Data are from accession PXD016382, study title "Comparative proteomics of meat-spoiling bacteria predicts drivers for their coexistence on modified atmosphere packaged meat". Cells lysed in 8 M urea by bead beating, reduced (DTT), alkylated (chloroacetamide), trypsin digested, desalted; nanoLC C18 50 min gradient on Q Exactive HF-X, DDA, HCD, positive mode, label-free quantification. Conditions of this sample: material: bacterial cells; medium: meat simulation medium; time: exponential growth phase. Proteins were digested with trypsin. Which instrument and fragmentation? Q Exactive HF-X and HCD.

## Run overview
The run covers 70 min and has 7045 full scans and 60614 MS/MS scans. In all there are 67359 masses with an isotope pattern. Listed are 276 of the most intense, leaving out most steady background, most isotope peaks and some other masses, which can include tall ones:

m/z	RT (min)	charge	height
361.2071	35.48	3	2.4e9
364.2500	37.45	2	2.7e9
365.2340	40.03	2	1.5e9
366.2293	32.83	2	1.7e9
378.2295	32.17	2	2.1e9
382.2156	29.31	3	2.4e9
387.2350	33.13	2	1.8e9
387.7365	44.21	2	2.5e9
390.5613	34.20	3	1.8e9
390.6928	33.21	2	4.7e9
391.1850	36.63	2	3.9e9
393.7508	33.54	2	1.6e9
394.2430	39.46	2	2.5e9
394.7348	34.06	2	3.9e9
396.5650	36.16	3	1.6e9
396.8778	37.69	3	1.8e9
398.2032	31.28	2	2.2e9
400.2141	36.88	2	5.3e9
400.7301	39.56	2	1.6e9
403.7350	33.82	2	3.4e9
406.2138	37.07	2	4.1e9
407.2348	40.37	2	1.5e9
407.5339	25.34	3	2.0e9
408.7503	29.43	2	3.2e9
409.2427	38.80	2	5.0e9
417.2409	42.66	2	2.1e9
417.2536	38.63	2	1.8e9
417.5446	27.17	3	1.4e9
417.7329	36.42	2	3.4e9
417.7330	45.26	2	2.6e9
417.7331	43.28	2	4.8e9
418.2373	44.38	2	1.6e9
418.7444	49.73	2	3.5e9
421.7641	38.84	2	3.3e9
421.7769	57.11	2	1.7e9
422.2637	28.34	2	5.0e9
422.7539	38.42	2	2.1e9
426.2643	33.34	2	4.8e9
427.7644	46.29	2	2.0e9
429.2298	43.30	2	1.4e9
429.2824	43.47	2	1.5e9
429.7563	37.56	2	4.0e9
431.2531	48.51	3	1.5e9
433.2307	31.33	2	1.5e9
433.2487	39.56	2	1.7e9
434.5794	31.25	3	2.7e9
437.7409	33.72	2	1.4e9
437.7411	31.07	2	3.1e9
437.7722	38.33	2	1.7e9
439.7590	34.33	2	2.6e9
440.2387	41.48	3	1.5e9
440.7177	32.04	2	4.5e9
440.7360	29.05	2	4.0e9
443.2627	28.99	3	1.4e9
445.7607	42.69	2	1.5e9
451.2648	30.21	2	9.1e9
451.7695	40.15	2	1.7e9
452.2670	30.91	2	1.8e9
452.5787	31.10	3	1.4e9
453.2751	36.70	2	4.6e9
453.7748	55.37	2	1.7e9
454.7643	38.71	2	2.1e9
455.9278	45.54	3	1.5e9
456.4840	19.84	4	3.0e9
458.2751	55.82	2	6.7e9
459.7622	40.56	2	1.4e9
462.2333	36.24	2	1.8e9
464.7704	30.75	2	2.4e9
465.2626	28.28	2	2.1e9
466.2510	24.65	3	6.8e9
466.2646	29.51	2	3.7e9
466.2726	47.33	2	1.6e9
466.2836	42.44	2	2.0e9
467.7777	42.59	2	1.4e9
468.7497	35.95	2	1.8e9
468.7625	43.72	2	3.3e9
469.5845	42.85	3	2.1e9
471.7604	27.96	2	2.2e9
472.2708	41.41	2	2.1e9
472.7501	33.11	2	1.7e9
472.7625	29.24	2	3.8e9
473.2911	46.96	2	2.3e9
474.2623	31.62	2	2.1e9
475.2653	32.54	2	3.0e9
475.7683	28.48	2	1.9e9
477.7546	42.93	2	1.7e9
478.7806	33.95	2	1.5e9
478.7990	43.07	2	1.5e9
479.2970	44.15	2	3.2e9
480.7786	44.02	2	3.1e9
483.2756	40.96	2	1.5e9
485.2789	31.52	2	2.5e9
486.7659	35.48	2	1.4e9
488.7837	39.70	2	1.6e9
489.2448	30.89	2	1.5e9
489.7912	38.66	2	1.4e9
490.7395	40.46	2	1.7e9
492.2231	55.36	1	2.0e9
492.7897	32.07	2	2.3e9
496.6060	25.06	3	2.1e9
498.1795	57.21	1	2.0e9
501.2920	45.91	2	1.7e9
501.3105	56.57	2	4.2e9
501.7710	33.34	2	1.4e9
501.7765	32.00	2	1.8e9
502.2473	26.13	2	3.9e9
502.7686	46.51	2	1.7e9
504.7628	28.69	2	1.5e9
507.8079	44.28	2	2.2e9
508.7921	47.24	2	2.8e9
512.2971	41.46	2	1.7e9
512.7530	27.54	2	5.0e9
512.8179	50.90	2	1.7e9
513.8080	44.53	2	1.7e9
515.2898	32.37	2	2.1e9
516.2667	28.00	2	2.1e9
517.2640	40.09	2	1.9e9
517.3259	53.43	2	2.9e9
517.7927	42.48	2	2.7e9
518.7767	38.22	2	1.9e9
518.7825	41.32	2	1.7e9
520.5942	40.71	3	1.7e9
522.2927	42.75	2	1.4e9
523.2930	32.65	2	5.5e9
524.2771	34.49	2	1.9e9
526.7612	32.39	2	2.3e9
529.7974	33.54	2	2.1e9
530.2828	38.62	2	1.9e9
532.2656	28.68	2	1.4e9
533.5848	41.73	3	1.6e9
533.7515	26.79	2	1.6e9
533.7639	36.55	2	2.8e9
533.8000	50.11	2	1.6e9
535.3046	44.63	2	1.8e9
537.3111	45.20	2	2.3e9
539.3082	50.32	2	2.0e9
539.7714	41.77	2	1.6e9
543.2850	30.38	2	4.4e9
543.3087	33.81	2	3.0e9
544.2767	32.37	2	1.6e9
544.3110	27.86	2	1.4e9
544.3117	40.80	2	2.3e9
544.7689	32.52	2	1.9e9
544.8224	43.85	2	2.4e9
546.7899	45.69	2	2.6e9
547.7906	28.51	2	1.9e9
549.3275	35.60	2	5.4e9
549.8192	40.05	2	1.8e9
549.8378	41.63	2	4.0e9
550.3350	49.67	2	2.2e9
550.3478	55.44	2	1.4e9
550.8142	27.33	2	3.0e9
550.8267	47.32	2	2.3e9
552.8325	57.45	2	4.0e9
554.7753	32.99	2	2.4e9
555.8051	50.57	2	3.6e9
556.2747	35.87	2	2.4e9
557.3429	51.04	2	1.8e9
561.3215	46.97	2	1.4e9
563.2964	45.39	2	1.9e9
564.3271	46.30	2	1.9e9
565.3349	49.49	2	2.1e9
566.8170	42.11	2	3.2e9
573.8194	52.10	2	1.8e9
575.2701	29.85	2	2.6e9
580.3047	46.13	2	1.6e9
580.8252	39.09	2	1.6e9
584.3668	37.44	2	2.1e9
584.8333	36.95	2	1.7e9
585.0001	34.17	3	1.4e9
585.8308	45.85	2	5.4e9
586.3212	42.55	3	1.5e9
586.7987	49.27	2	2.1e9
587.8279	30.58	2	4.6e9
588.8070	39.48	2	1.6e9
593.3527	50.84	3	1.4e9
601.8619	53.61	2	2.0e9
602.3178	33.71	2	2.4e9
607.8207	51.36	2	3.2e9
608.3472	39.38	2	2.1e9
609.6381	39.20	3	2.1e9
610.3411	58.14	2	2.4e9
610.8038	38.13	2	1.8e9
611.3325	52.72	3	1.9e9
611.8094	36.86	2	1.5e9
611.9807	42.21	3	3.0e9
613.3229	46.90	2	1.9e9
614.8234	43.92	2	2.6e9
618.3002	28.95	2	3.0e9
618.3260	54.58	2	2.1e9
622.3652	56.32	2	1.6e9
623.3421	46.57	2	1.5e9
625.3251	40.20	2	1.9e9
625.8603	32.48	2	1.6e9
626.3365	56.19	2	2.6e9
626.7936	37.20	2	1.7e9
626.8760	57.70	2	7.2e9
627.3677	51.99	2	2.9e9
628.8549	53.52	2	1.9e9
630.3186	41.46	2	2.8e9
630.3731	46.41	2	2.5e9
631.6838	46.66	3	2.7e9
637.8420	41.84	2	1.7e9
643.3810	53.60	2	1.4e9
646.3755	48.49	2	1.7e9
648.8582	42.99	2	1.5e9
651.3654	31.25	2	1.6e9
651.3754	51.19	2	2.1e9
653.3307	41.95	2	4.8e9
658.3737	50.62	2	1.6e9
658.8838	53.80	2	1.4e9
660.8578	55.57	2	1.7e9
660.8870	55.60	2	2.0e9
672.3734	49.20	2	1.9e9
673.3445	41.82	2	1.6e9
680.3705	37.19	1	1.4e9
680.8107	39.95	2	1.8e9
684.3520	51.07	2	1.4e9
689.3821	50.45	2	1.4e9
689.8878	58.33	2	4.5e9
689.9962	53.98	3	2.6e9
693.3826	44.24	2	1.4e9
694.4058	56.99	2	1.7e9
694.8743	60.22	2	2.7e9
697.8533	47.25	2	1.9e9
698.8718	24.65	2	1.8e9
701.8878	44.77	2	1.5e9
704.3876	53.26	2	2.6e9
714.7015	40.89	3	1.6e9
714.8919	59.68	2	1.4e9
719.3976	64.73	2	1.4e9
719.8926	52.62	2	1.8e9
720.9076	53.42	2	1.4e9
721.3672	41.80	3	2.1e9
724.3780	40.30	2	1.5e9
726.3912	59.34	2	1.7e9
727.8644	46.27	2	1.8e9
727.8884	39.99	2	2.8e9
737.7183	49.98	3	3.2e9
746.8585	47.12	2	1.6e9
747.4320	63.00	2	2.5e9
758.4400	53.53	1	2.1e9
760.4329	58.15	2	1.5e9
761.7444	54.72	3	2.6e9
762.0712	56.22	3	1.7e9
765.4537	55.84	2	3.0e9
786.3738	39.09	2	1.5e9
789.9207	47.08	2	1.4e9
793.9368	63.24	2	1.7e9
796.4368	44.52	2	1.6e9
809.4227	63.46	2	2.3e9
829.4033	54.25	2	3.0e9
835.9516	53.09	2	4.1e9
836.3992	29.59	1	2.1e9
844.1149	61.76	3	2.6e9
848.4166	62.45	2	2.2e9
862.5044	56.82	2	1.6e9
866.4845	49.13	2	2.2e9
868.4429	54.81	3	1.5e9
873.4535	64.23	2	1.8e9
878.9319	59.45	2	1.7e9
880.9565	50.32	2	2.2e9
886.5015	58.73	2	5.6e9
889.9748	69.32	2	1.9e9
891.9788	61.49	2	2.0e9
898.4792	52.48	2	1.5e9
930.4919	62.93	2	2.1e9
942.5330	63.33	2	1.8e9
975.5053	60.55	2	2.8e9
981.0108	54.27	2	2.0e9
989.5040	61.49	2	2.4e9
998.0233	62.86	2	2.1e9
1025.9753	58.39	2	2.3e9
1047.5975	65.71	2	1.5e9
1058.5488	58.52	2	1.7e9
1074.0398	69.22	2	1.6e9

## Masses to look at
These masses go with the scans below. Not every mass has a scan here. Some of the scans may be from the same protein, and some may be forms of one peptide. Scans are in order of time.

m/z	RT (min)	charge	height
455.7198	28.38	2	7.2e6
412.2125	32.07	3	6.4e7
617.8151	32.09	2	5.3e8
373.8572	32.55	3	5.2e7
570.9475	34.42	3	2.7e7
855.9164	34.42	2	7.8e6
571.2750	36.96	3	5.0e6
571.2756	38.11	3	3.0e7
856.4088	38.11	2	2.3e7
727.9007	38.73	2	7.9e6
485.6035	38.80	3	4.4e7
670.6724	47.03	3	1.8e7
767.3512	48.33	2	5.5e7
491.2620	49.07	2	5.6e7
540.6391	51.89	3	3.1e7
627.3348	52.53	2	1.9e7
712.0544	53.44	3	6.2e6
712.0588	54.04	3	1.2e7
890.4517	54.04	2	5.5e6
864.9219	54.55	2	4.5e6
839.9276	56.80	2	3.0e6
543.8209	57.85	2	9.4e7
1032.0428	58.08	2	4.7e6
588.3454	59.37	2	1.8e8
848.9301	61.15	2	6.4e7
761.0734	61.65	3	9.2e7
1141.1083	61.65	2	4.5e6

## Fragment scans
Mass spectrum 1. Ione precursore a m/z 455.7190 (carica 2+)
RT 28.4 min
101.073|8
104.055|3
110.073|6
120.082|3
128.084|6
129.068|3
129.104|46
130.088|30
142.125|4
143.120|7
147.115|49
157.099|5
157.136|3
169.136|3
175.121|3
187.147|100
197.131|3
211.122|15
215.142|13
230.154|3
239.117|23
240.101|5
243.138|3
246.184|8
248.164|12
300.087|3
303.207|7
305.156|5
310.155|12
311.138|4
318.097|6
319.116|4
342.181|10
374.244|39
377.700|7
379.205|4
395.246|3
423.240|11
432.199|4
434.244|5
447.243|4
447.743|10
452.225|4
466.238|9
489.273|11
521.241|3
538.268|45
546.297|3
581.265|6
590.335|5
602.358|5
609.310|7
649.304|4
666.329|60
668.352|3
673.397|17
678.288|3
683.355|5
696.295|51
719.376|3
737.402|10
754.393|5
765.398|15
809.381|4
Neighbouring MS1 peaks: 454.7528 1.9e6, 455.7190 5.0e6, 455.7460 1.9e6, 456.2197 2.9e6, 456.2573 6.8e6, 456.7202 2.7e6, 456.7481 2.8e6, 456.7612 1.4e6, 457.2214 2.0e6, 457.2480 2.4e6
Fragment ions: 104.055 M immonium, 129.104 y1-H2O+, 130.088 y1-NH3+, 147.115 y1+, 187.147 a2+, 197.131 b2-H2O+, 215.142 b2+, 230.154 y2-H2O+, 248.164 y2+, 300.087 internal DDS-H2O, 318.097 internal DDS, 379.205 y3+, 466.238 y4+, 581.265 y5+, 678.288 y6-H2O+, 696.295 y6+, 809.381 y7+
ID: TIDDSMTK
Probability correct: 99%

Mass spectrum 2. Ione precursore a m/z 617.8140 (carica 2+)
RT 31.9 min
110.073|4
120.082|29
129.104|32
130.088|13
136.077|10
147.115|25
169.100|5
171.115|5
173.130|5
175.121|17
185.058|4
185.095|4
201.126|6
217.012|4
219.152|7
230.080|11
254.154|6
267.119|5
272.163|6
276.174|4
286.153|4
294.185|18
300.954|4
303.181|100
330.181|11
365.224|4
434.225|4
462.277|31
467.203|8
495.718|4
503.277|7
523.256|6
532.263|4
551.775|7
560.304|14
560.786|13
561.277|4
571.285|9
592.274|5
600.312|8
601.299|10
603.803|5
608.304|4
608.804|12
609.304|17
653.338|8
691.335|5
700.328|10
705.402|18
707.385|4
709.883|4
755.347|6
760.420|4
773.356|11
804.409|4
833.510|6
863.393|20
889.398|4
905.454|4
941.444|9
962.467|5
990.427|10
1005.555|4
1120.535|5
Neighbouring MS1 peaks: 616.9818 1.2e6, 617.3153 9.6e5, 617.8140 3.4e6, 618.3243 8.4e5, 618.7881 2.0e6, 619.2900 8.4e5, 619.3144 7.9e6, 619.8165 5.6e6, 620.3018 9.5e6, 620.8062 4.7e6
Fragment ions: 110.073 H immonium, 136.077 Y immonium, 171.115 b2+, 175.121 y1+, 254.154 b3-H2O+, 272.163 b3+, 286.153 y2-NH3+, 303.181 y2+, 434.225 y3+, 523.256 y8-H2O++, 532.263 y8++, 571.285 y4+, 608.304 parent-H2O++, 608.804 parent-NH3++, 609.304 parent-NH3++ 13C, 700.328 y5+, 863.393 y6+, 962.467 y7+, 1120.535 y9+
ID: IGTVYEHMQR picked at isotope +1
Probability correct: 99%

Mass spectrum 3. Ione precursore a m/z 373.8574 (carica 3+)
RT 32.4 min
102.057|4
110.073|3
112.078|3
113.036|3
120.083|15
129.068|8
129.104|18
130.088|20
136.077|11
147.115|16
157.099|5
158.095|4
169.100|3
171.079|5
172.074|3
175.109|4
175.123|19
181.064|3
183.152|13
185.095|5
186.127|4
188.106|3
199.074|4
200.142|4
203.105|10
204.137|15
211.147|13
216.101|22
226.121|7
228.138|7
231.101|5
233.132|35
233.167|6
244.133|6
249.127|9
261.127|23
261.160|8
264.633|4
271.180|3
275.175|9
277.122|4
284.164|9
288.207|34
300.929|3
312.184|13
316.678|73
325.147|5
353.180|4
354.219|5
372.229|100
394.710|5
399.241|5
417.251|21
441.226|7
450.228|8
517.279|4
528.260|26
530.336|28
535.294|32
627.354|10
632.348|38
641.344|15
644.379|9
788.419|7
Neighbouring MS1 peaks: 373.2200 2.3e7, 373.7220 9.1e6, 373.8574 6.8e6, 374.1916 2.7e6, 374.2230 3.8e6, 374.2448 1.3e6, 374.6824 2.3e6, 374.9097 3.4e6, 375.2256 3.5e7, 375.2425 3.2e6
Fragment ions: 102.057 E immonium, 110.073 H immonium, 120.083 F immonium, 158.095 y1-NH3+, 175.109 a2+, 175.123 y1+, 185.095 b2-H2O+, 203.105 b2+, 264.633 y4++, 312.184 y2+, 394.710 y6++, 441.226 y3+, 450.228 y7-H2O++, 528.260 y4+, 641.344 y5+, 788.419 y6+
ID: TTEFLSEHR
Probability correct: 99%

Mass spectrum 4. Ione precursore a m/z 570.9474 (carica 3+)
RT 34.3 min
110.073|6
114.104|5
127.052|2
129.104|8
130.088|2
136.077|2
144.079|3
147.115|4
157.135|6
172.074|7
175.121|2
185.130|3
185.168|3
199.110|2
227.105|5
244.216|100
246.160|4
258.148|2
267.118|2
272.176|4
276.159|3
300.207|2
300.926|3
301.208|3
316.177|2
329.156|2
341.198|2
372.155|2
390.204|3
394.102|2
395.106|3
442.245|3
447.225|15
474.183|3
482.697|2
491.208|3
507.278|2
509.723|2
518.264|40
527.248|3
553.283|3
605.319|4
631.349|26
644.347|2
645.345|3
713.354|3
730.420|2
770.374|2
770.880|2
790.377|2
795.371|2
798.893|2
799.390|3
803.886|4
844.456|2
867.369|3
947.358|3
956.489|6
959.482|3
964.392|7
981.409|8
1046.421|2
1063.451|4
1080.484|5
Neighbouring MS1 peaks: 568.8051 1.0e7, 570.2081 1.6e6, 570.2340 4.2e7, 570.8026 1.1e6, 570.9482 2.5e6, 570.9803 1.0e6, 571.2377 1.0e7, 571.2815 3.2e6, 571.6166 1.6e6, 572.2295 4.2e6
Fragment ions: 110.073 H immonium, 129.104 y1-H2O+, 130.088 y1-NH3+, 144.079 a2+, 147.115 y1+, 157.135 internal IA-CO, 172.074 b2+, 185.130 internal IA, 258.148 y2-H2O+, 276.159 y2+, 316.177 y6++, 372.155 internal AGNE, 390.204 y3+, 447.225 y4+, 482.697 b9-NH3++, 491.208 b9++, 518.264 y5+, 605.319 y11++, 631.349 y6+, 713.354 y13++, 730.420 y7+, 770.374 y14++, 770.880 y14++ 13C, 790.377 y15-NH3++, 798.893 y15++, 799.390 y15++ 13C, 844.456 y8+, 867.369 b8+, 959.482 y9+, 964.392 b9-NH3+, 981.409 b9+, 1063.451 b10-NH3+, 1080.484 b10+
ID: NGNSEHLDNVIAGNEK
Probability correct: 99%

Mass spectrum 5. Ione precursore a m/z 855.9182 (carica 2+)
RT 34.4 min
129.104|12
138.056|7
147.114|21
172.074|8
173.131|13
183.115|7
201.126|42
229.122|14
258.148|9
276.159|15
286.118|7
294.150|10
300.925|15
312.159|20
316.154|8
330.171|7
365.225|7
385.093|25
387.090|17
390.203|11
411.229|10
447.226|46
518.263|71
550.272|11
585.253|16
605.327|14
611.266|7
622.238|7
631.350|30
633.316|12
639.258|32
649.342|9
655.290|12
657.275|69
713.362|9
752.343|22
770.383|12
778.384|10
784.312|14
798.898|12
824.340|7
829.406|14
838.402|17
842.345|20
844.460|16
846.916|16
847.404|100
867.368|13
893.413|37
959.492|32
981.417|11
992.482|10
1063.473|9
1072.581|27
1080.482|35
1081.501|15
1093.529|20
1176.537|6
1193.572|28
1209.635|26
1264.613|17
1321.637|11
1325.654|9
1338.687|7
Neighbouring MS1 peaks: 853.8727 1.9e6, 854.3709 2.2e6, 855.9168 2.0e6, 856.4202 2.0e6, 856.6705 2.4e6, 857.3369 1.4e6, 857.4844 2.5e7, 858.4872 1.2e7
Same neutral mass as scan 4, at another charge and at about the same time. The peaks in common include scan 4's y5+, y6+, y8+, y9+, y11++, y13++, y14++ and y15++.
Fragment ions: 129.104 y1-H2O+, 147.114 y1+, 172.074 b2+, 201.126 internal LD-CO, 229.122 internal LD, 258.148 y2-H2O+, 276.159 y2+, 286.118 b3+, 390.203 y3+, 447.226 y4+, 518.263 y5+, 605.327 y11++, 611.266 a6+, 622.238 b6-NH3+, 631.350 y6+, 639.258 b6+, 713.362 y13++, 752.343 b7+, 770.383 y14++, 798.898 y15++, 844.460 y8+, 846.916 parent-H2O++, 847.404 parent-NH3++, 867.368 b8+, 959.492 y9+, 981.417 b9+, 1072.581 y10+, 1080.482 b10+, 1176.537 b11-NH3+, 1193.572 b11+, 1209.635 y11+, 1264.613 b12+, 1321.637 b13+, 1338.687 y12+
ID: NGNSEHLDNVIAGNEK
Probability correct: 99%

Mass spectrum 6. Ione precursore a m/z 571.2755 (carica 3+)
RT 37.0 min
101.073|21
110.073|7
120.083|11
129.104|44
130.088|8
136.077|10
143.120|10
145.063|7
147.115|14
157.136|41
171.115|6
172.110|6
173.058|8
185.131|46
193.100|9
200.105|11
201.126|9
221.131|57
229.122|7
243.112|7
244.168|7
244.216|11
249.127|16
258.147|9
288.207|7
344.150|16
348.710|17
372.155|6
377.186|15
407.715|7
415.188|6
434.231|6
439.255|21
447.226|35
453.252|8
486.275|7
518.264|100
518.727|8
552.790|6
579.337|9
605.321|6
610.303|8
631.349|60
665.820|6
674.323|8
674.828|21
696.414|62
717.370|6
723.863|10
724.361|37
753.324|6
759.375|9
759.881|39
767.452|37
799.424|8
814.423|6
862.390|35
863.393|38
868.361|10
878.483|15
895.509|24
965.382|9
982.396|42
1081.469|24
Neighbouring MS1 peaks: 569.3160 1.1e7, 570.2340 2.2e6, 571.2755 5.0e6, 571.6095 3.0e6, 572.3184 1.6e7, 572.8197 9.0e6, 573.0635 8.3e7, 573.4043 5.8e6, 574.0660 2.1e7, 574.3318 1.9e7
Relative to scan 5, this peptide measures about 0.98 Da heavier. The peaks in common include scan 5's y1+, y4+, y5+, y6+ and y11++. Shifted by that mass: scan 5's b2+ to 173.058, b7+ to 753.324, b8+ to 868.361, b9+ to 982.396, b10+ to 1081.469.
Fragment ions: 110.073 H immonium, 129.104 y1-H2O+, 130.088 y1-NH3+, 145.063 a2+, 147.115 y1+, 173.058 b2+, 243.112 internal AGN, 258.147 y2-H2O+, 372.155 internal AGNE, 447.226 y4+, 518.264 y5+, 605.321 y11++, 631.349 y6+, 753.324 b7+, 868.361 b8+, 982.396 b9+, 1081.469 b10+
ID: N(deam)GNSEHLDNVIAGNEK
Probability correct: 98%

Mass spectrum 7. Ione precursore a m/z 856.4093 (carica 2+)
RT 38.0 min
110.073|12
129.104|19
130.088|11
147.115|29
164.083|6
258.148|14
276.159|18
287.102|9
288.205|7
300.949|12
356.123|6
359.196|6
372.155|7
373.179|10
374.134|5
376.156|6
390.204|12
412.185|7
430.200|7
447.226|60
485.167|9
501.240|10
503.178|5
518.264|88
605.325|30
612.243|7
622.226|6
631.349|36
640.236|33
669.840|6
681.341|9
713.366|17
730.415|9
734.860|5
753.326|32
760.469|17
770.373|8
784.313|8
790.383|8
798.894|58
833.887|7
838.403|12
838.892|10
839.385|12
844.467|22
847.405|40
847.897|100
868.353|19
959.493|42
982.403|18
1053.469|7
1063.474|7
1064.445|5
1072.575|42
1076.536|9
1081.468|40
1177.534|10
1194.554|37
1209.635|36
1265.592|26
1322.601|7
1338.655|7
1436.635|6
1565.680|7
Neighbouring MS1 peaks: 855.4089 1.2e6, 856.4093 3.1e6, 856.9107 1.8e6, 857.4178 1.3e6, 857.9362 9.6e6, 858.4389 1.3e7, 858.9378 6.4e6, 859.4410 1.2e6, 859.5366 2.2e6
The same neutral mass as scan 6, at another charge. Recurring here: scan 6's b8+, b9+, b10+, y1+, y4+, y5+, y6+ and y11++.
Fragment ions: 110.073 H immonium, 129.104 y1-H2O+, 130.088 y1-NH3+, 147.115 y1+, 258.148 y2-H2O+, 276.159 y2+, 287.102 b3+, 356.123 b4-H2O+, 372.155 internal AGNE, 373.179 y3-NH3+, 374.134 b4+, 390.204 y3+, 430.200 y4-NH3+, 447.226 y4+, 485.167 b5-H2O+, 501.240 y5-NH3+, 503.178 b5+, 518.264 y5+, 605.325 y11++, 612.243 a6+, 622.226 b6-H2O+, 631.349 y6+, 640.236 b6+, 669.840 y12++, 713.366 y13++, 730.415 y7+, 753.326 b7+, 770.373 y14++, 790.383 y15-NH3++, 798.894 y15++, 844.467 y8+, 847.405 parent-H2O++, 847.897 parent-NH3++, 868.353 b8+, 959.493 y9+, 982.403 b9+, 1053.469 a10+, 1064.445 b10-NH3+, 1072.575 y10+, 1081.468 b10+, 1177.534 b11-NH3+, 1194.554 b11+, 1209.635 y11+, 1265.592 b12+, 1322.601 b13+
ID: N(deam)GNSEHLDNVIAGNEK
Probability correct: 99%

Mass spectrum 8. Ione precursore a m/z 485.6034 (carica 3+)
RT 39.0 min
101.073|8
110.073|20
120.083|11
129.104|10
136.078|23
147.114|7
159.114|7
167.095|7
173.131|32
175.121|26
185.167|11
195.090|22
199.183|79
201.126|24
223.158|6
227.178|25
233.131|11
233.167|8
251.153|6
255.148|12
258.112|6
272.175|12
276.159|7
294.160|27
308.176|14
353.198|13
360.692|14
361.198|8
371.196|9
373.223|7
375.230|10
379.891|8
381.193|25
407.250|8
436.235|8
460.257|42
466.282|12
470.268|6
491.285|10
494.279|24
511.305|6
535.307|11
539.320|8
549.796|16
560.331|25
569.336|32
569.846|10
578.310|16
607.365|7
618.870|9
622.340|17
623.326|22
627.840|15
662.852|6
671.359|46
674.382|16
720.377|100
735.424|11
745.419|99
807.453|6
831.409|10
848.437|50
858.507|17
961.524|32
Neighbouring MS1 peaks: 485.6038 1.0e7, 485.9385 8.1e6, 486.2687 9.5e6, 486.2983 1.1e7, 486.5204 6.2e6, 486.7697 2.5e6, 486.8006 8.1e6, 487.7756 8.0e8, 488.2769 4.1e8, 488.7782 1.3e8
Fragment ions: 101.073 Q immonium, 110.073 H immonium, 136.078 Y immonium, 167.095 internal GH-CO, 173.131 a2+, 175.121 y1+, 195.090 internal GH, 201.126 b2+, 223.158 internal HI-CO, 251.153 internal HI, 255.148 y2-NH3+, 272.175 y2+, 294.160 internal VGH, 308.176 internal GHI, 360.692 y6++, 373.223 y3+, 381.193 internal SVGH, 436.235 internal GHIQ, 460.257 y4+, 466.282 a5+, 494.279 b5+, 549.796 y9++, 578.310 y10++, 607.365 b6+, 623.326 y5+, 627.840 y11++, 671.359 y12++, 720.377 y6+, 735.424 b7+, 831.409 y7-NH3+, 848.437 y7+, 961.524 y8+
ID: LSVGHIQPYSTPR
Probability correct: 99%

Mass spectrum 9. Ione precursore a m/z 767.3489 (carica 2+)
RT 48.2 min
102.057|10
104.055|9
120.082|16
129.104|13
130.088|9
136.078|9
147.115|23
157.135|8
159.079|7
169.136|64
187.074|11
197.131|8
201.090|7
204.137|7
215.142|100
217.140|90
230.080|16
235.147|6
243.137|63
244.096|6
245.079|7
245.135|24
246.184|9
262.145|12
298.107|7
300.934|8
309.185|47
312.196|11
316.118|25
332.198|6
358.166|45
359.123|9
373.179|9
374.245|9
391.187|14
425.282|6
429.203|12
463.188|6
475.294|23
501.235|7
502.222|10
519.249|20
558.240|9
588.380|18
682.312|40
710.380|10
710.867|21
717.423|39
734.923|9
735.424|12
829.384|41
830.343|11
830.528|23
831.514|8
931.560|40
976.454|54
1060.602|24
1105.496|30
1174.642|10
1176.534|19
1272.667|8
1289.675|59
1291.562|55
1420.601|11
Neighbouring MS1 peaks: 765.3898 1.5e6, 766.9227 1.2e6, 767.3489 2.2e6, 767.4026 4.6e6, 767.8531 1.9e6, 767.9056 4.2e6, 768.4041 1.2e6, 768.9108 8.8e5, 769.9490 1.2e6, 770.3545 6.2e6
Fragment ions: 102.057 E immonium, 120.082 F immonium, 129.104 y1-H2O+, 130.088 y1-NH3+, 136.078 Y immonium, 147.115 y1+, 159.079 internal DA-CO, 187.074 internal DA, 201.090 internal AE, 215.142 a2+, 243.137 b2+, 245.079 internal ED, 262.145 y2+, 298.107 internal EDA-H2O, 316.118 internal EDA, 358.166 b3+, 373.179 y3-H2O+, 391.187 y3+, 429.203 b4+, 463.188 internal DAEF, 501.235 y4-H2O+, 502.222 y4-NH3+, 519.249 y4+, 682.312 y5+, 829.384 y6+, 976.454 y7+, 1105.496 y8+, 1176.534 y9+, 1291.562 y10+, 1420.601 y11+
ID: LEDAEFFYQEDK
Probability correct: 99%

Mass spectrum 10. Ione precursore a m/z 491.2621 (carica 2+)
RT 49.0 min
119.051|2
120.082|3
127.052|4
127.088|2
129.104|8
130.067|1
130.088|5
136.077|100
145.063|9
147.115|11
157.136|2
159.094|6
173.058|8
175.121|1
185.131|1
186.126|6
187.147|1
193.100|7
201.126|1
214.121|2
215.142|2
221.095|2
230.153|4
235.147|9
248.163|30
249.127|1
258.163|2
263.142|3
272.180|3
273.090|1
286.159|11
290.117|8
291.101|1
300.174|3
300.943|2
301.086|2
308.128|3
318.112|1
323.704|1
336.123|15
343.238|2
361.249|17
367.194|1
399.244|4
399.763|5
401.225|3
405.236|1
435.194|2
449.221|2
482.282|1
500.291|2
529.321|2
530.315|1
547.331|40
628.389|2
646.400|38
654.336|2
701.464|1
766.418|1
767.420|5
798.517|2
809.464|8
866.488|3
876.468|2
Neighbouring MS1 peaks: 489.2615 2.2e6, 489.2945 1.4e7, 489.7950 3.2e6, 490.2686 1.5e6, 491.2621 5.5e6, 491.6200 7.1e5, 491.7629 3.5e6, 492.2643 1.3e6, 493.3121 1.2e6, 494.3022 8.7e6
Fragment ions: 129.104 y1-H2O+, 130.088 y1-NH3+, 136.077 Y immonium, 145.063 a2+, 147.115 y1+, 159.094 W immonium, 173.058 b2+, 187.147 internal LT-CO, 193.100 internal GY-CO, 215.142 internal LT, 221.095 internal GY, 230.153 y2-H2O+, 235.147 internal YV-CO, 248.163 y2+, 258.163 internal VW-CO, 263.142 internal YV, 272.180 internal WL-CO, 286.159 internal VW, 300.174 internal WL, 308.128 a3+, 318.112 b3-H2O+, 323.704 y5++, 336.123 b3+, 343.238 y3-H2O+, 361.249 y3+, 399.244 internal VWL, 401.225 internal WLT, 405.236 y6++, 435.194 b4+, 449.221 internal YVW, 500.291 internal VWLT, 529.321 y4-H2O+, 547.331 y4+, 628.389 y5-H2O+, 646.400 y5+, 809.464 y6+, 866.488 y7+
ID: DGYVWLTK
Probability correct: 99%

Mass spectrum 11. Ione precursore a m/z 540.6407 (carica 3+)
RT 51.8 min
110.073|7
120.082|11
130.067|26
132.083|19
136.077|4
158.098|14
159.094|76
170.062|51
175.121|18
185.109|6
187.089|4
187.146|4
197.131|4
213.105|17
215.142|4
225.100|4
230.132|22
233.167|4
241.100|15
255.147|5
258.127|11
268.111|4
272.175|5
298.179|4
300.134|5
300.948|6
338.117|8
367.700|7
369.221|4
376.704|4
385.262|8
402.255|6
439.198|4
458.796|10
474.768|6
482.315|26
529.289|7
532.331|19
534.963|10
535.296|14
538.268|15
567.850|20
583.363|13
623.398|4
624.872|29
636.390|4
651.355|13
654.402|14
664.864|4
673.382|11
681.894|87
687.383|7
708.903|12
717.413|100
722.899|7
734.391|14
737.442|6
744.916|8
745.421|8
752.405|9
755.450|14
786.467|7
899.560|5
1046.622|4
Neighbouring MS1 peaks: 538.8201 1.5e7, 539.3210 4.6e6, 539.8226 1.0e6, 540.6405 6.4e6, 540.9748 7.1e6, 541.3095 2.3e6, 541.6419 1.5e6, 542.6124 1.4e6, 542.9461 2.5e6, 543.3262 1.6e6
Fragment ions: 120.082 F immonium, 136.077 Y immonium, 159.094 W immonium, 175.121 y1+, 230.132 a2+, 258.127 b2+, 300.134 internal ANN, 385.262 y3+, 402.255 y6++, 458.796 y7++, 532.331 y8++, 534.963 parent-NH3+++, 535.296 parent-NH3+++ 13C, 567.850 y9++, 624.872 y10++, 673.382 y11-NH3++, 681.894 y11++, 708.903 y12-NH3++, 717.413 y12++, 786.467 y6-NH3+, 899.560 y7-NH3+, 1046.622 y8-NH3+
ID: WANNAFLYVRPIR
Probability correct: 98%
Likely also present: HSVDVLTLTATPIPR (3+), giving 225.100 b2+, 272.175 y2+, 439.198 b4+, 482.315 y4+, 538.268 b5+, 583.363 y5+, 651.355 b6+, 654.402 y6+, 752.405 b7+, 755.450 y7+

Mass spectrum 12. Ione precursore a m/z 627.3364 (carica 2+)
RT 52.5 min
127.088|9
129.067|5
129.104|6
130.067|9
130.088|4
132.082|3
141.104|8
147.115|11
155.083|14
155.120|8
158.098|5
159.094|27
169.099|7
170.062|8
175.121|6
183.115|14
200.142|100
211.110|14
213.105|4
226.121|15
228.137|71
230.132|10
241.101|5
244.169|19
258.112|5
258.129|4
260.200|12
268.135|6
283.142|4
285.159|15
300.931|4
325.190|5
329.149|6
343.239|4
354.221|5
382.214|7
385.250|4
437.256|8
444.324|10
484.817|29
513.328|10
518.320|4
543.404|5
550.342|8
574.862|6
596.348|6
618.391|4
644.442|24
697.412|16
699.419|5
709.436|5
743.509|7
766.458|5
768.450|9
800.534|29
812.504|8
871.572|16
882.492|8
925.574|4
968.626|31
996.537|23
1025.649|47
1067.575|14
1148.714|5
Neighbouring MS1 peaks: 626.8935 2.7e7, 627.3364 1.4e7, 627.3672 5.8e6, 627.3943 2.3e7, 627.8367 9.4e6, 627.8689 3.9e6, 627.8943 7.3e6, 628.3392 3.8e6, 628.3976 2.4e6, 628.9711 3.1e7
Fragment ions: 159.094 W immonium, 175.121 y1+, 230.132 a2+, 258.129 b2+, 437.256 y3+, 550.342 y4+, 697.412 y5+, 768.450 y6+, 882.492 y7+, 996.537 y8+, 1067.575 y9+
ID: WANNAFLYVR
Probability correct: 99%

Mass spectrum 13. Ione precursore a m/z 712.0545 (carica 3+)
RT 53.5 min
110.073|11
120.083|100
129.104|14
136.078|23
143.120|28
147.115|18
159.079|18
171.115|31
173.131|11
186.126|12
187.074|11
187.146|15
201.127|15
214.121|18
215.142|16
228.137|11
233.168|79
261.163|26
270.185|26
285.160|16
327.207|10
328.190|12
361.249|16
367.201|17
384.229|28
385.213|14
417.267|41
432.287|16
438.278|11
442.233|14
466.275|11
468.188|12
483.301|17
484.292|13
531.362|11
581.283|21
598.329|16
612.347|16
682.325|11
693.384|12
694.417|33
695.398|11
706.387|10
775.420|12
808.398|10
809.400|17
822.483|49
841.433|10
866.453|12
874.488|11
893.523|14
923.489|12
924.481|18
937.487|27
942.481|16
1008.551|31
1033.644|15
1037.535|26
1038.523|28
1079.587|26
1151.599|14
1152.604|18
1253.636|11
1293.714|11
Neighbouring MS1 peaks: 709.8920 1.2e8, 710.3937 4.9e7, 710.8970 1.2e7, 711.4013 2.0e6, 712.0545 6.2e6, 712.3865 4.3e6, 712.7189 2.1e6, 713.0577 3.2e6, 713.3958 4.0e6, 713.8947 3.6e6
Fragment ions: 110.073 H immonium, 120.083 F immonium, 129.104 y1-H2O+, 136.078 Y immonium, 143.120 internal VA-CO, 147.115 y1+, 159.079 internal AN(deam)-CO, 171.115 internal VA, 173.131 internal LS-CO, 187.074 internal AN(deam), 187.146 internal IT-CO, 201.127 internal LS, 215.142 internal IT, 233.168 a2+, 261.163 b2+, 361.249 y3+, 432.287 y4+, 468.188 internal SNEH, 531.362 y5+, 694.417 y6+, 695.398 y14-NH3++, 822.483 y8+, 841.433 b7+, 893.523 y9+, 942.481 b8+, 1008.551 y10+, 1079.587 y11+, 1293.714 y13+
ID: FLSNEHITIAN(deam)AGAYVATLK
Probability correct: 99%

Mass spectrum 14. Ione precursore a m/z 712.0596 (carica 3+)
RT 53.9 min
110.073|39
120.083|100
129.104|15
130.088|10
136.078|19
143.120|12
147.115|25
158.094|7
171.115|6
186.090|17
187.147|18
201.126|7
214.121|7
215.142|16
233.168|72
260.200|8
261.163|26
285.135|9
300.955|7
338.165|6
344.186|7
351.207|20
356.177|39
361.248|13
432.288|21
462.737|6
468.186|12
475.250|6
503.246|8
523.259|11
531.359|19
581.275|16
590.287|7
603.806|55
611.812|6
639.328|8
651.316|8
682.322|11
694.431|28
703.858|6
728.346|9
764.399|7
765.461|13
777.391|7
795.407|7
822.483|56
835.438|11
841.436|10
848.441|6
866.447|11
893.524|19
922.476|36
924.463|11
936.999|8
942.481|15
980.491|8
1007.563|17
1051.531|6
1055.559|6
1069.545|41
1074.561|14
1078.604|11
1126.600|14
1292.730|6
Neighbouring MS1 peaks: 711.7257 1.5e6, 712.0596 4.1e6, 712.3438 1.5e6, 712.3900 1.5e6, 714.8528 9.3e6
Fragment ions: 110.073 H immonium, 120.083 F immonium, 129.104 y1-H2O+, 130.088 y1-NH3+, 136.078 Y immonium, 143.120 internal VA-CO, 147.115 y1+, 158.094 internal AN-CO, 171.115 internal VA, 186.090 internal AN, 187.147 internal IT-CO, 201.126 internal LS, 215.142 internal IT, 233.168 a2+, 260.200 y2+, 261.163 b2+, 361.248 y3+, 432.288 y4+, 462.737 b8-H2O++, 531.359 y5+, 694.431 y6+, 728.346 b6+, 765.461 y7+, 822.483 y8+, 841.436 b7+, 893.524 y9+, 924.463 b8-H2O+, 936.999 y18++, 942.481 b8+, 1007.563 y10+, 1055.559 b9+, 1078.604 y11+, 1126.600 b10+, 1292.730 y13+
ID: FLSNEHITIANAGAYVATLK picked at isotope +1
Probability correct: 99%

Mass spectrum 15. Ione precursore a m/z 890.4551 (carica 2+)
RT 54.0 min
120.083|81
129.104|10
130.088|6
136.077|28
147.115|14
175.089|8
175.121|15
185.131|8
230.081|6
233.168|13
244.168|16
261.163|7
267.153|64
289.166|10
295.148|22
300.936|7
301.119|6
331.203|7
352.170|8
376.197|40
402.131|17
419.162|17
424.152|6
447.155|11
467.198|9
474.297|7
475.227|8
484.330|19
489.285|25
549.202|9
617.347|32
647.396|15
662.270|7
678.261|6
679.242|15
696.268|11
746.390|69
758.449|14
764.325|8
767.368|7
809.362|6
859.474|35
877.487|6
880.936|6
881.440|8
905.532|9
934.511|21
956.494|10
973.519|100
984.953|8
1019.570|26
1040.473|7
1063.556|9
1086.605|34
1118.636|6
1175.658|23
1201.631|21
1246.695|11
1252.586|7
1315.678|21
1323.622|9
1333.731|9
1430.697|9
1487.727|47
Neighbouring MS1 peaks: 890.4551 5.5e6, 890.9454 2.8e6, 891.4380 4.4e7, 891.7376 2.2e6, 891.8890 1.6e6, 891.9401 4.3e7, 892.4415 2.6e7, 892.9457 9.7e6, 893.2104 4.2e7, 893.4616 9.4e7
Fragment ions: 120.083 F immonium, 129.104 y1-H2O+, 130.088 y1-NH3+, 147.115 y1+, 185.131 b2+, 767.368 y6+, 881.440 parent-NH3++, 1252.586 y10+, 1323.622 y11+
ID: LAASLADELQFDETQK picked at isotope +1
Probability correct: 65%
Next best: other (35%)

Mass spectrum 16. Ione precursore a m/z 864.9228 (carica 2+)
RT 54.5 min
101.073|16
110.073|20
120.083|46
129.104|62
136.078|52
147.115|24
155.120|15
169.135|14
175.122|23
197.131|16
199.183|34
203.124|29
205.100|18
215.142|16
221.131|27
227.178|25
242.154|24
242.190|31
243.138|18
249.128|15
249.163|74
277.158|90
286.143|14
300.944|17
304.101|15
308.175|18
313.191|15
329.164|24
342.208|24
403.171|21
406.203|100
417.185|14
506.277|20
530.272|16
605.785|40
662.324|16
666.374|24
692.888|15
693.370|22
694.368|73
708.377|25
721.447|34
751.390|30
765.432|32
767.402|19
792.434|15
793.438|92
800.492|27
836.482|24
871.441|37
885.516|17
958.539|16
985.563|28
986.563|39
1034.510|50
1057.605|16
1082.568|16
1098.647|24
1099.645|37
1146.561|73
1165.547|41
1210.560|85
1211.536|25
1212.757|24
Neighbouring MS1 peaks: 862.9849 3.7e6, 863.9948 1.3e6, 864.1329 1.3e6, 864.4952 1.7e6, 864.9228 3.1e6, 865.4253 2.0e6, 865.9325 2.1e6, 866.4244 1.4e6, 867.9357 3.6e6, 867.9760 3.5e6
Fragment ions: 136.078 Y immonium, 175.122 y1+, 249.163 a2+, 277.158 b2+, 342.208 internal EVL, 406.203 b3+, 605.785 y10++, 662.324 y11++, 1146.561 y10-CH4SO+, 1210.560 y10+
ID: YLELPDEVLM(ox)TSM(ox)R
Probability correct: 90%

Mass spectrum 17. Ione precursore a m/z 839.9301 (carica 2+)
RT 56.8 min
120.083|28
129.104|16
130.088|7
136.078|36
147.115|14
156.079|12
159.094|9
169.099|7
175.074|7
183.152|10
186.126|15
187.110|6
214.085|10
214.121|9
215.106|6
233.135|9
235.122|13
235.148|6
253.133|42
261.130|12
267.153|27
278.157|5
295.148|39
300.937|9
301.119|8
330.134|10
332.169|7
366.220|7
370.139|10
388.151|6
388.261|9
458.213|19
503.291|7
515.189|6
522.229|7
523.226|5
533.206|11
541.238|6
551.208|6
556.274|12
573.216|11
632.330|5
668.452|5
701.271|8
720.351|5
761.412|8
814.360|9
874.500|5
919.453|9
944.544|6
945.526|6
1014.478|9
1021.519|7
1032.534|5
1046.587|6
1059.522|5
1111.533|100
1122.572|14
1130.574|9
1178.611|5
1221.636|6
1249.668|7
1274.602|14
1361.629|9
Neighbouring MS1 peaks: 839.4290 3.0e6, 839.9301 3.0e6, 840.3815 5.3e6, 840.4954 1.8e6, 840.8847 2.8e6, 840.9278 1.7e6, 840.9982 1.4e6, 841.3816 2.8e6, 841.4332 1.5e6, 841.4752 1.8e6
Fragment ions: 120.083 F immonium, 136.078 Y immonium, 156.079 y1+, 235.122 y2-H2O+, 253.133 y2+, 267.153 a2+, 295.148 b2+, 301.119 internal AND, 366.220 y3+, 458.213 b3+, 1021.519 y9+, 1122.572 y10+, 1221.636 y11+
ID: FFYVTNQANDLLPH
Probability correct: 99%

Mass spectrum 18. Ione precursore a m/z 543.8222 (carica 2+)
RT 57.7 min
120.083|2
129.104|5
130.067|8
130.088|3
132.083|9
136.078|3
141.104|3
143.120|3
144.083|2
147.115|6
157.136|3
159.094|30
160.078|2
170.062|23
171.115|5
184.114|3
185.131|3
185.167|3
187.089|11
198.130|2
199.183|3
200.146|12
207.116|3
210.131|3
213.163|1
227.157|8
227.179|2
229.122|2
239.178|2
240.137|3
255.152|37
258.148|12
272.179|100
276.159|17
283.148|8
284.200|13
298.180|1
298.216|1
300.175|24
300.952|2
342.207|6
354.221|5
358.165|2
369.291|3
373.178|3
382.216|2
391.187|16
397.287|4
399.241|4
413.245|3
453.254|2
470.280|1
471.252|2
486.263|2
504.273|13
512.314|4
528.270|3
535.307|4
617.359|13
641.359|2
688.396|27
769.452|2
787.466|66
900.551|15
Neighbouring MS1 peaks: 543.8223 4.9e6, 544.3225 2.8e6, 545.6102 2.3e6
Fragment ions: 129.104 y1-H2O+, 130.088 y1-NH3+, 143.120 internal VA-CO, 147.115 y1+, 157.136 internal AL-CO, 159.094 W immonium, 171.115 internal VA, 185.131 internal AL, 185.167 internal IV-CO, 199.183 internal LL-CO, 213.163 internal IV, 227.179 internal LL, 229.122 internal LD, 258.148 y2-H2O+, 272.179 a2+, 276.159 y2+, 284.200 internal IVA, 298.216 internal ALL, 300.175 b2+, 342.207 internal LLD, 358.165 internal LDE, 373.178 y3-H2O+, 391.187 y3+, 397.287 internal IVAL, 399.241 b3+, 413.245 internal ALLD, 470.280 b4+, 471.252 internal LLDE, 486.263 y4-H2O+, 504.273 y4+, 535.307 parent-NH3++, 617.359 y5+, 688.396 y6+, 769.452 y7-H2O+, 787.466 y7+, 900.551 y8+
ID: WIVALLDEK
Probability correct: 99%

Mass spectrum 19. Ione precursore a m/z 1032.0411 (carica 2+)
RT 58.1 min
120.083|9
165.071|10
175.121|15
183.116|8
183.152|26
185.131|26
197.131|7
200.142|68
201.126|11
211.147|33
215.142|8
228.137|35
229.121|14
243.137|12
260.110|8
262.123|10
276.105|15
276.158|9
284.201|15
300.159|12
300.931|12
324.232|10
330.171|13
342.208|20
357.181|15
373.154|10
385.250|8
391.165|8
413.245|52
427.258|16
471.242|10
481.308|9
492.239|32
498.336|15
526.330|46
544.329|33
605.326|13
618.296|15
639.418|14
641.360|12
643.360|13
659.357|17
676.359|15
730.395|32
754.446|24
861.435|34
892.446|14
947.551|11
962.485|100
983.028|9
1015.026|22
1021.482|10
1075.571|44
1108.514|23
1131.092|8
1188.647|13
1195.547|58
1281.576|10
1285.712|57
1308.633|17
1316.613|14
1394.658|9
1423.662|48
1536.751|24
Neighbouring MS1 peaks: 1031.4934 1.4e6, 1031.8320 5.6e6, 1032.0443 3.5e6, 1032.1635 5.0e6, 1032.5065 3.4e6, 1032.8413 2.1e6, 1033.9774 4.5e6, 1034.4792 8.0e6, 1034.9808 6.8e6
Fragment ions: 185.131 b2+, 276.158 y2+, 284.201 b3+, 300.159 internal AVE, 330.171 internal LSE, 342.208 internal VEL, 385.250 a4+, 413.245 b4+, 492.239 y4+, 498.336 a5+, 526.330 b5+, 605.326 y5+, 639.418 b6+, 676.359 y6+, 754.446 b7+, 892.446 y8+, 1021.482 y9+, 1108.514 y10+, 1195.547 y11+, 1308.633 y12+, 1423.662 y13+, 1536.751 y14+
ID: LAVELIDISSESEALSEEK picked at isotope +1
Probability correct: 99%

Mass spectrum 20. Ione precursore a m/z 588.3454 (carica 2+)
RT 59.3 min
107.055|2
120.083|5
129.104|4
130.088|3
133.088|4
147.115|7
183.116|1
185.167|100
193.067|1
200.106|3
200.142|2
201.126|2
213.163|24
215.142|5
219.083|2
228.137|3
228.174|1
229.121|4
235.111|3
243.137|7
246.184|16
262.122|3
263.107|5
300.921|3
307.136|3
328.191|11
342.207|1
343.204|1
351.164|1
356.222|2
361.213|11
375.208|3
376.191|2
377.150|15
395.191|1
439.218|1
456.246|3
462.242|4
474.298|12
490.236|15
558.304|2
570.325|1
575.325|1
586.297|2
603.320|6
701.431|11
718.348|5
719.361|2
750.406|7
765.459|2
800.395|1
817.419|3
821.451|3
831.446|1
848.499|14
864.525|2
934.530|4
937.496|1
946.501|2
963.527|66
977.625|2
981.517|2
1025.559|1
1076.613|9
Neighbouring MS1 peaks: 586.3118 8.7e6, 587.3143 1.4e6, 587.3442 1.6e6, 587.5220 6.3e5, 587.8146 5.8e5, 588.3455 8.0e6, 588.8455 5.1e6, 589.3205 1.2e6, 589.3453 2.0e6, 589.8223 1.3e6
Fragment ions: 120.083 F immonium, 129.104 y1-H2O+, 130.088 y1-NH3+, 147.115 y1+, 185.167 a2+, 200.142 internal NI-CO, 201.126 internal ID-CO, 213.163 b2+, 228.137 internal NI, 228.174 y2-H2O+, 229.121 internal ID, 235.111 internal DF-CO, 246.184 y2+, 262.122 internal FN, 263.107 internal DF, 328.191 b3+, 342.207 internal ILD, 343.204 y3-H2O+, 361.213 y3+, 375.208 internal FNI, 376.191 internal IDF, 377.150 internal DFN, 474.298 y4+, 490.236 internal IDFN, 701.431 y6+, 848.499 y7+, 946.501 y8-NH3+, 963.527 y8+, 1076.613 y9+
ID: VIDFNILDVK
Probability correct: 99%

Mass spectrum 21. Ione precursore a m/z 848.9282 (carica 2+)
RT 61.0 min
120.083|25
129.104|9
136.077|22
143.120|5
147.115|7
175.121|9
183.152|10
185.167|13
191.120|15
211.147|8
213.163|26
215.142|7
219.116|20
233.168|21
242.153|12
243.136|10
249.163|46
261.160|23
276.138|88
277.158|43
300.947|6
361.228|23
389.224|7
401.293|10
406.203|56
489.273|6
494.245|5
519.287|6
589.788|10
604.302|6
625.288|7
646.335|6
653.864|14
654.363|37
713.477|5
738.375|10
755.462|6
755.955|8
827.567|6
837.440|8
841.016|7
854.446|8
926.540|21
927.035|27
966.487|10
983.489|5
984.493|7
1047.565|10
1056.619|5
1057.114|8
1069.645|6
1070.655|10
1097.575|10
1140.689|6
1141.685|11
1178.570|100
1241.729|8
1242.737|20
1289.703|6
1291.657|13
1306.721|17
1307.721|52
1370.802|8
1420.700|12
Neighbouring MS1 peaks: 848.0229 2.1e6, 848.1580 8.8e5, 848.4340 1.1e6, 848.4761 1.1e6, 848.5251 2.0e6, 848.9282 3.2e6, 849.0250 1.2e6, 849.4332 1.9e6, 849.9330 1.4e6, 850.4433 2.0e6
Against scan 16, this peptide measures about 31.99 Da lighter. The peaks in common include that scan's b2+, b3+ and y1+. Shifted by that mass, divided by the ion's charge: that scan's y10+ to 1178.570, y10++ to 589.788, y11++ to 646.335.
Fragment ions: 136.077 Y immonium, 175.121 y1+, 249.163 a2+, 277.158 b2+, 406.203 b3+, 494.245 y4+, 519.287 b4+, 589.788 y10++, 625.288 y5+, 646.335 y11++, 738.375 y6+, 837.440 y7+, 966.487 y8+, 1178.570 y10+, 1291.657 y11+, 1420.700 y12+
ID: YLELPDEVLMTSMR
Probability correct: 99%
Likely also present: IVIQTANELQAILIR (2+), giving 213.163 b2+, 401.293 y3+, 713.477 y6+, 1069.645 y9+, 1140.689 y10+

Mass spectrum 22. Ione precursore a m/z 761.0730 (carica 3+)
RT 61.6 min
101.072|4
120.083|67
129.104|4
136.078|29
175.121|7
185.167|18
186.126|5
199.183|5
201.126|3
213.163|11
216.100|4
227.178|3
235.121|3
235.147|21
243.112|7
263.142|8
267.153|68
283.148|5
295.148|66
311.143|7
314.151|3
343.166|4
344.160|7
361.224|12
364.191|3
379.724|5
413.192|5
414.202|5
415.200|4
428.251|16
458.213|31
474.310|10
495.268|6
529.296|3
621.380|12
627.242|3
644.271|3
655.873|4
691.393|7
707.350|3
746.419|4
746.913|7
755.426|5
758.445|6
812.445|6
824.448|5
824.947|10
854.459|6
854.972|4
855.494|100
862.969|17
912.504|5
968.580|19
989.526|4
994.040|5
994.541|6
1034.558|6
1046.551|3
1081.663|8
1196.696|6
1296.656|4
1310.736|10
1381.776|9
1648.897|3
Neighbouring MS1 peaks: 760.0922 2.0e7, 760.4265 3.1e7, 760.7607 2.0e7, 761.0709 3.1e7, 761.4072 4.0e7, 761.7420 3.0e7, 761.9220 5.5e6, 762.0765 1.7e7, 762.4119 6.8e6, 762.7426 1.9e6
Relative to scan 17, this peptide measures about 602.35 Da heavier. The peaks in common include scan 17's b2+ and b3+. Moved by the same mass: scan 17's y1+ to 758.445 (y6+ here), y2+ to 855.494 (y7+ here), y3+ to 968.580 (y8+ here).
Fragment ions: 101.072 Q immonium, 120.083 F immonium, 136.078 Y immonium, 175.121 y1+, 199.183 internal LL-CO, 201.126 internal VT, 216.100 internal TN, 227.178 internal LL, 235.121 internal PH, 235.147 internal YV-CO, 243.112 internal NQ, 263.142 internal YV, 267.153 a2+, 283.148 internal FY-CO, 295.148 b2+, 311.143 internal FY, 314.151 internal NQA, 343.166 internal NDL, 344.160 internal TNQ, 361.224 y3+, 364.191 internal YVT, 379.724 y6++, 414.202 internal ANDL, 415.200 internal TNQA, 428.251 y7++, 458.213 b3+, 474.310 y4+, 621.380 y5+, 655.873 y11++, 691.393 y12++, 746.419 y13-H2O++, 746.913 y13-NH3++, 755.426 y13++, 758.445 y6+, 812.445 y14++, 854.459 y15-NH3++, 855.494 y7+, 862.969 y15++, 912.504 y16++, 968.580 y8+, 994.040 y17++, 994.541 y17++ 13C, 1081.663 y9+, 1196.696 y10+, 1310.736 y11+, 1381.776 y12+
ID: FFYVTNQANDLLPHFLSVR
Probability correct: 99%

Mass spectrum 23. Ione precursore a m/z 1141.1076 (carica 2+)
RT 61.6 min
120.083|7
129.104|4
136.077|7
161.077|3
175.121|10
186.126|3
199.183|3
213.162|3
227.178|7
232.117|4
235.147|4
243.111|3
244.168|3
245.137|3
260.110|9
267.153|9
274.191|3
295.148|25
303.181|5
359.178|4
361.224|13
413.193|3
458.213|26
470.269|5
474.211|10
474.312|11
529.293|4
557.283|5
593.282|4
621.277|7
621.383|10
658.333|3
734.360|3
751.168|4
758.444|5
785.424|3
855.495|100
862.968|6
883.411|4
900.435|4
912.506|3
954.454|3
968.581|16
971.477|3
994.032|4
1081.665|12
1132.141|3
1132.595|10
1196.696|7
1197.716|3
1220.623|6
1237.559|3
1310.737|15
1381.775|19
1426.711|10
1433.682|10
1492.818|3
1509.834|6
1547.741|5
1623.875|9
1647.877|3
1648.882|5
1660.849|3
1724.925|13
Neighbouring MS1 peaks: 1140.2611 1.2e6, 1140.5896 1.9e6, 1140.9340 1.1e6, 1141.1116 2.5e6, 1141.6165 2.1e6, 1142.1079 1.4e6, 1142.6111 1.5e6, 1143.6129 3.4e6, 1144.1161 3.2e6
The same neutral mass as scan 22, in a different charge state and at about the same time. The peaks in common include scan 22's y8+, y9+, y10+, y11+, y12+, y15++, y16++ and y17++.
Fragment ions: 120.083 F immonium, 136.077 Y immonium, 175.121 y1+, 199.183 internal LL-CO, 227.178 internal LL, 243.111 internal NQ, 267.153 a2+, 274.191 y2+, 295.148 b2+, 361.224 y3+, 458.213 b3+, 474.312 y4+, 557.283 b4+, 621.383 y5+, 658.333 b5+, 758.444 y6+, 855.495 y7+, 862.968 y15++, 883.411 b7-NH3+, 900.435 b7+, 912.506 y16++, 954.454 b8-NH3+, 968.581 y8+, 971.477 b8+, 994.032 y17++, 1081.665 y9+, 1132.595 parent-NH3++, 1196.696 y10+, 1310.737 y11+, 1381.775 y12+, 1426.711 b12+, 1492.818 y13-NH3+, 1509.834 y13+, 1623.875 y14+, 1724.925 y15+
ID: FFYVTNQANDLLPHFLSVR
Probability correct: 99%

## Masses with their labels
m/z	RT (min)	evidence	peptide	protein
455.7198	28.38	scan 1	TIDDSMTK	glyS
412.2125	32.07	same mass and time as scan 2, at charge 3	IGTVYEHMQR picked at isotope +1	glyS
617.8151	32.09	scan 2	IGTVYEHMQR picked at isotope +1	glyS
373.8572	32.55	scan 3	TTEFLSEHR	glyS
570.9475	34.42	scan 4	NGNSEHLDNVIAGNEK	glyS
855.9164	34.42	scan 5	NGNSEHLDNVIAGNEK	glyS
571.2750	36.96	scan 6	N(deam)GNSEHLDNVIAGNEK	glyS
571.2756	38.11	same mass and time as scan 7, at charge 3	N(deam)GNSEHLDNVIAGNEK	glyS
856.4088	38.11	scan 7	N(deam)GNSEHLDNVIAGNEK	glyS
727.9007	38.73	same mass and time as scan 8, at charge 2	LSVGHIQPYSTPR	glyS
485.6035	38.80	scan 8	LSVGHIQPYSTPR	glyS
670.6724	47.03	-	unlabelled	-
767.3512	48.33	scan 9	LEDAEFFYQEDK	glyS
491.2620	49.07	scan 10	DGYVWLTK	glyS
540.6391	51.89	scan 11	WANNAFLYVRPIR	glyS
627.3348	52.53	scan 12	WANNAFLYVR	glyS
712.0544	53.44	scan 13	FLSNEHITIAN(deam)AGAYVATLK	glyS
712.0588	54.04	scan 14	FLSNEHITIANAGAYVATLK picked at isotope +1	glyS
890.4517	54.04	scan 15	LAASLADELQFDETQK picked at isotope +1 (uncertain)	glyS, if the peptide is right
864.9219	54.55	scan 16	YLELPDEVLM(ox)TSM(ox)R	glyS
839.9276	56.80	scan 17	FFYVTNQANDLLPH	glyS
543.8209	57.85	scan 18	WIVALLDEK	glyS
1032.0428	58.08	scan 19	LAVELIDISSESEALSEEK picked at isotope +1	glyS
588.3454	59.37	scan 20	VIDFNILDVK	glyS
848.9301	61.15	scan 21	YLELPDEVLMTSMR	glyS
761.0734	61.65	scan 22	FFYVTNQANDLLPHFLSVR	glyS
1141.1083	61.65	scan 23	FFYVTNQANDLLPHFLSVR	glyS

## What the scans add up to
- Scans 1, 2, 3, 4, 5, 6, 7, 8, 9, 10, 11, 12, 13, 14, 16, 17, 18, 19, 20, 21, 22 and 23: 16 peptides of Glycine--tRNA ligase beta subunit (glyS, A0ABM9UZX7). These scans cover residues 30-51, 53-71, 108-115, 145-176, 186-205, 267-280, 285-319, 325-336, 339-346 and 356-365 of its 687 residues. Scan 15 may belong here too.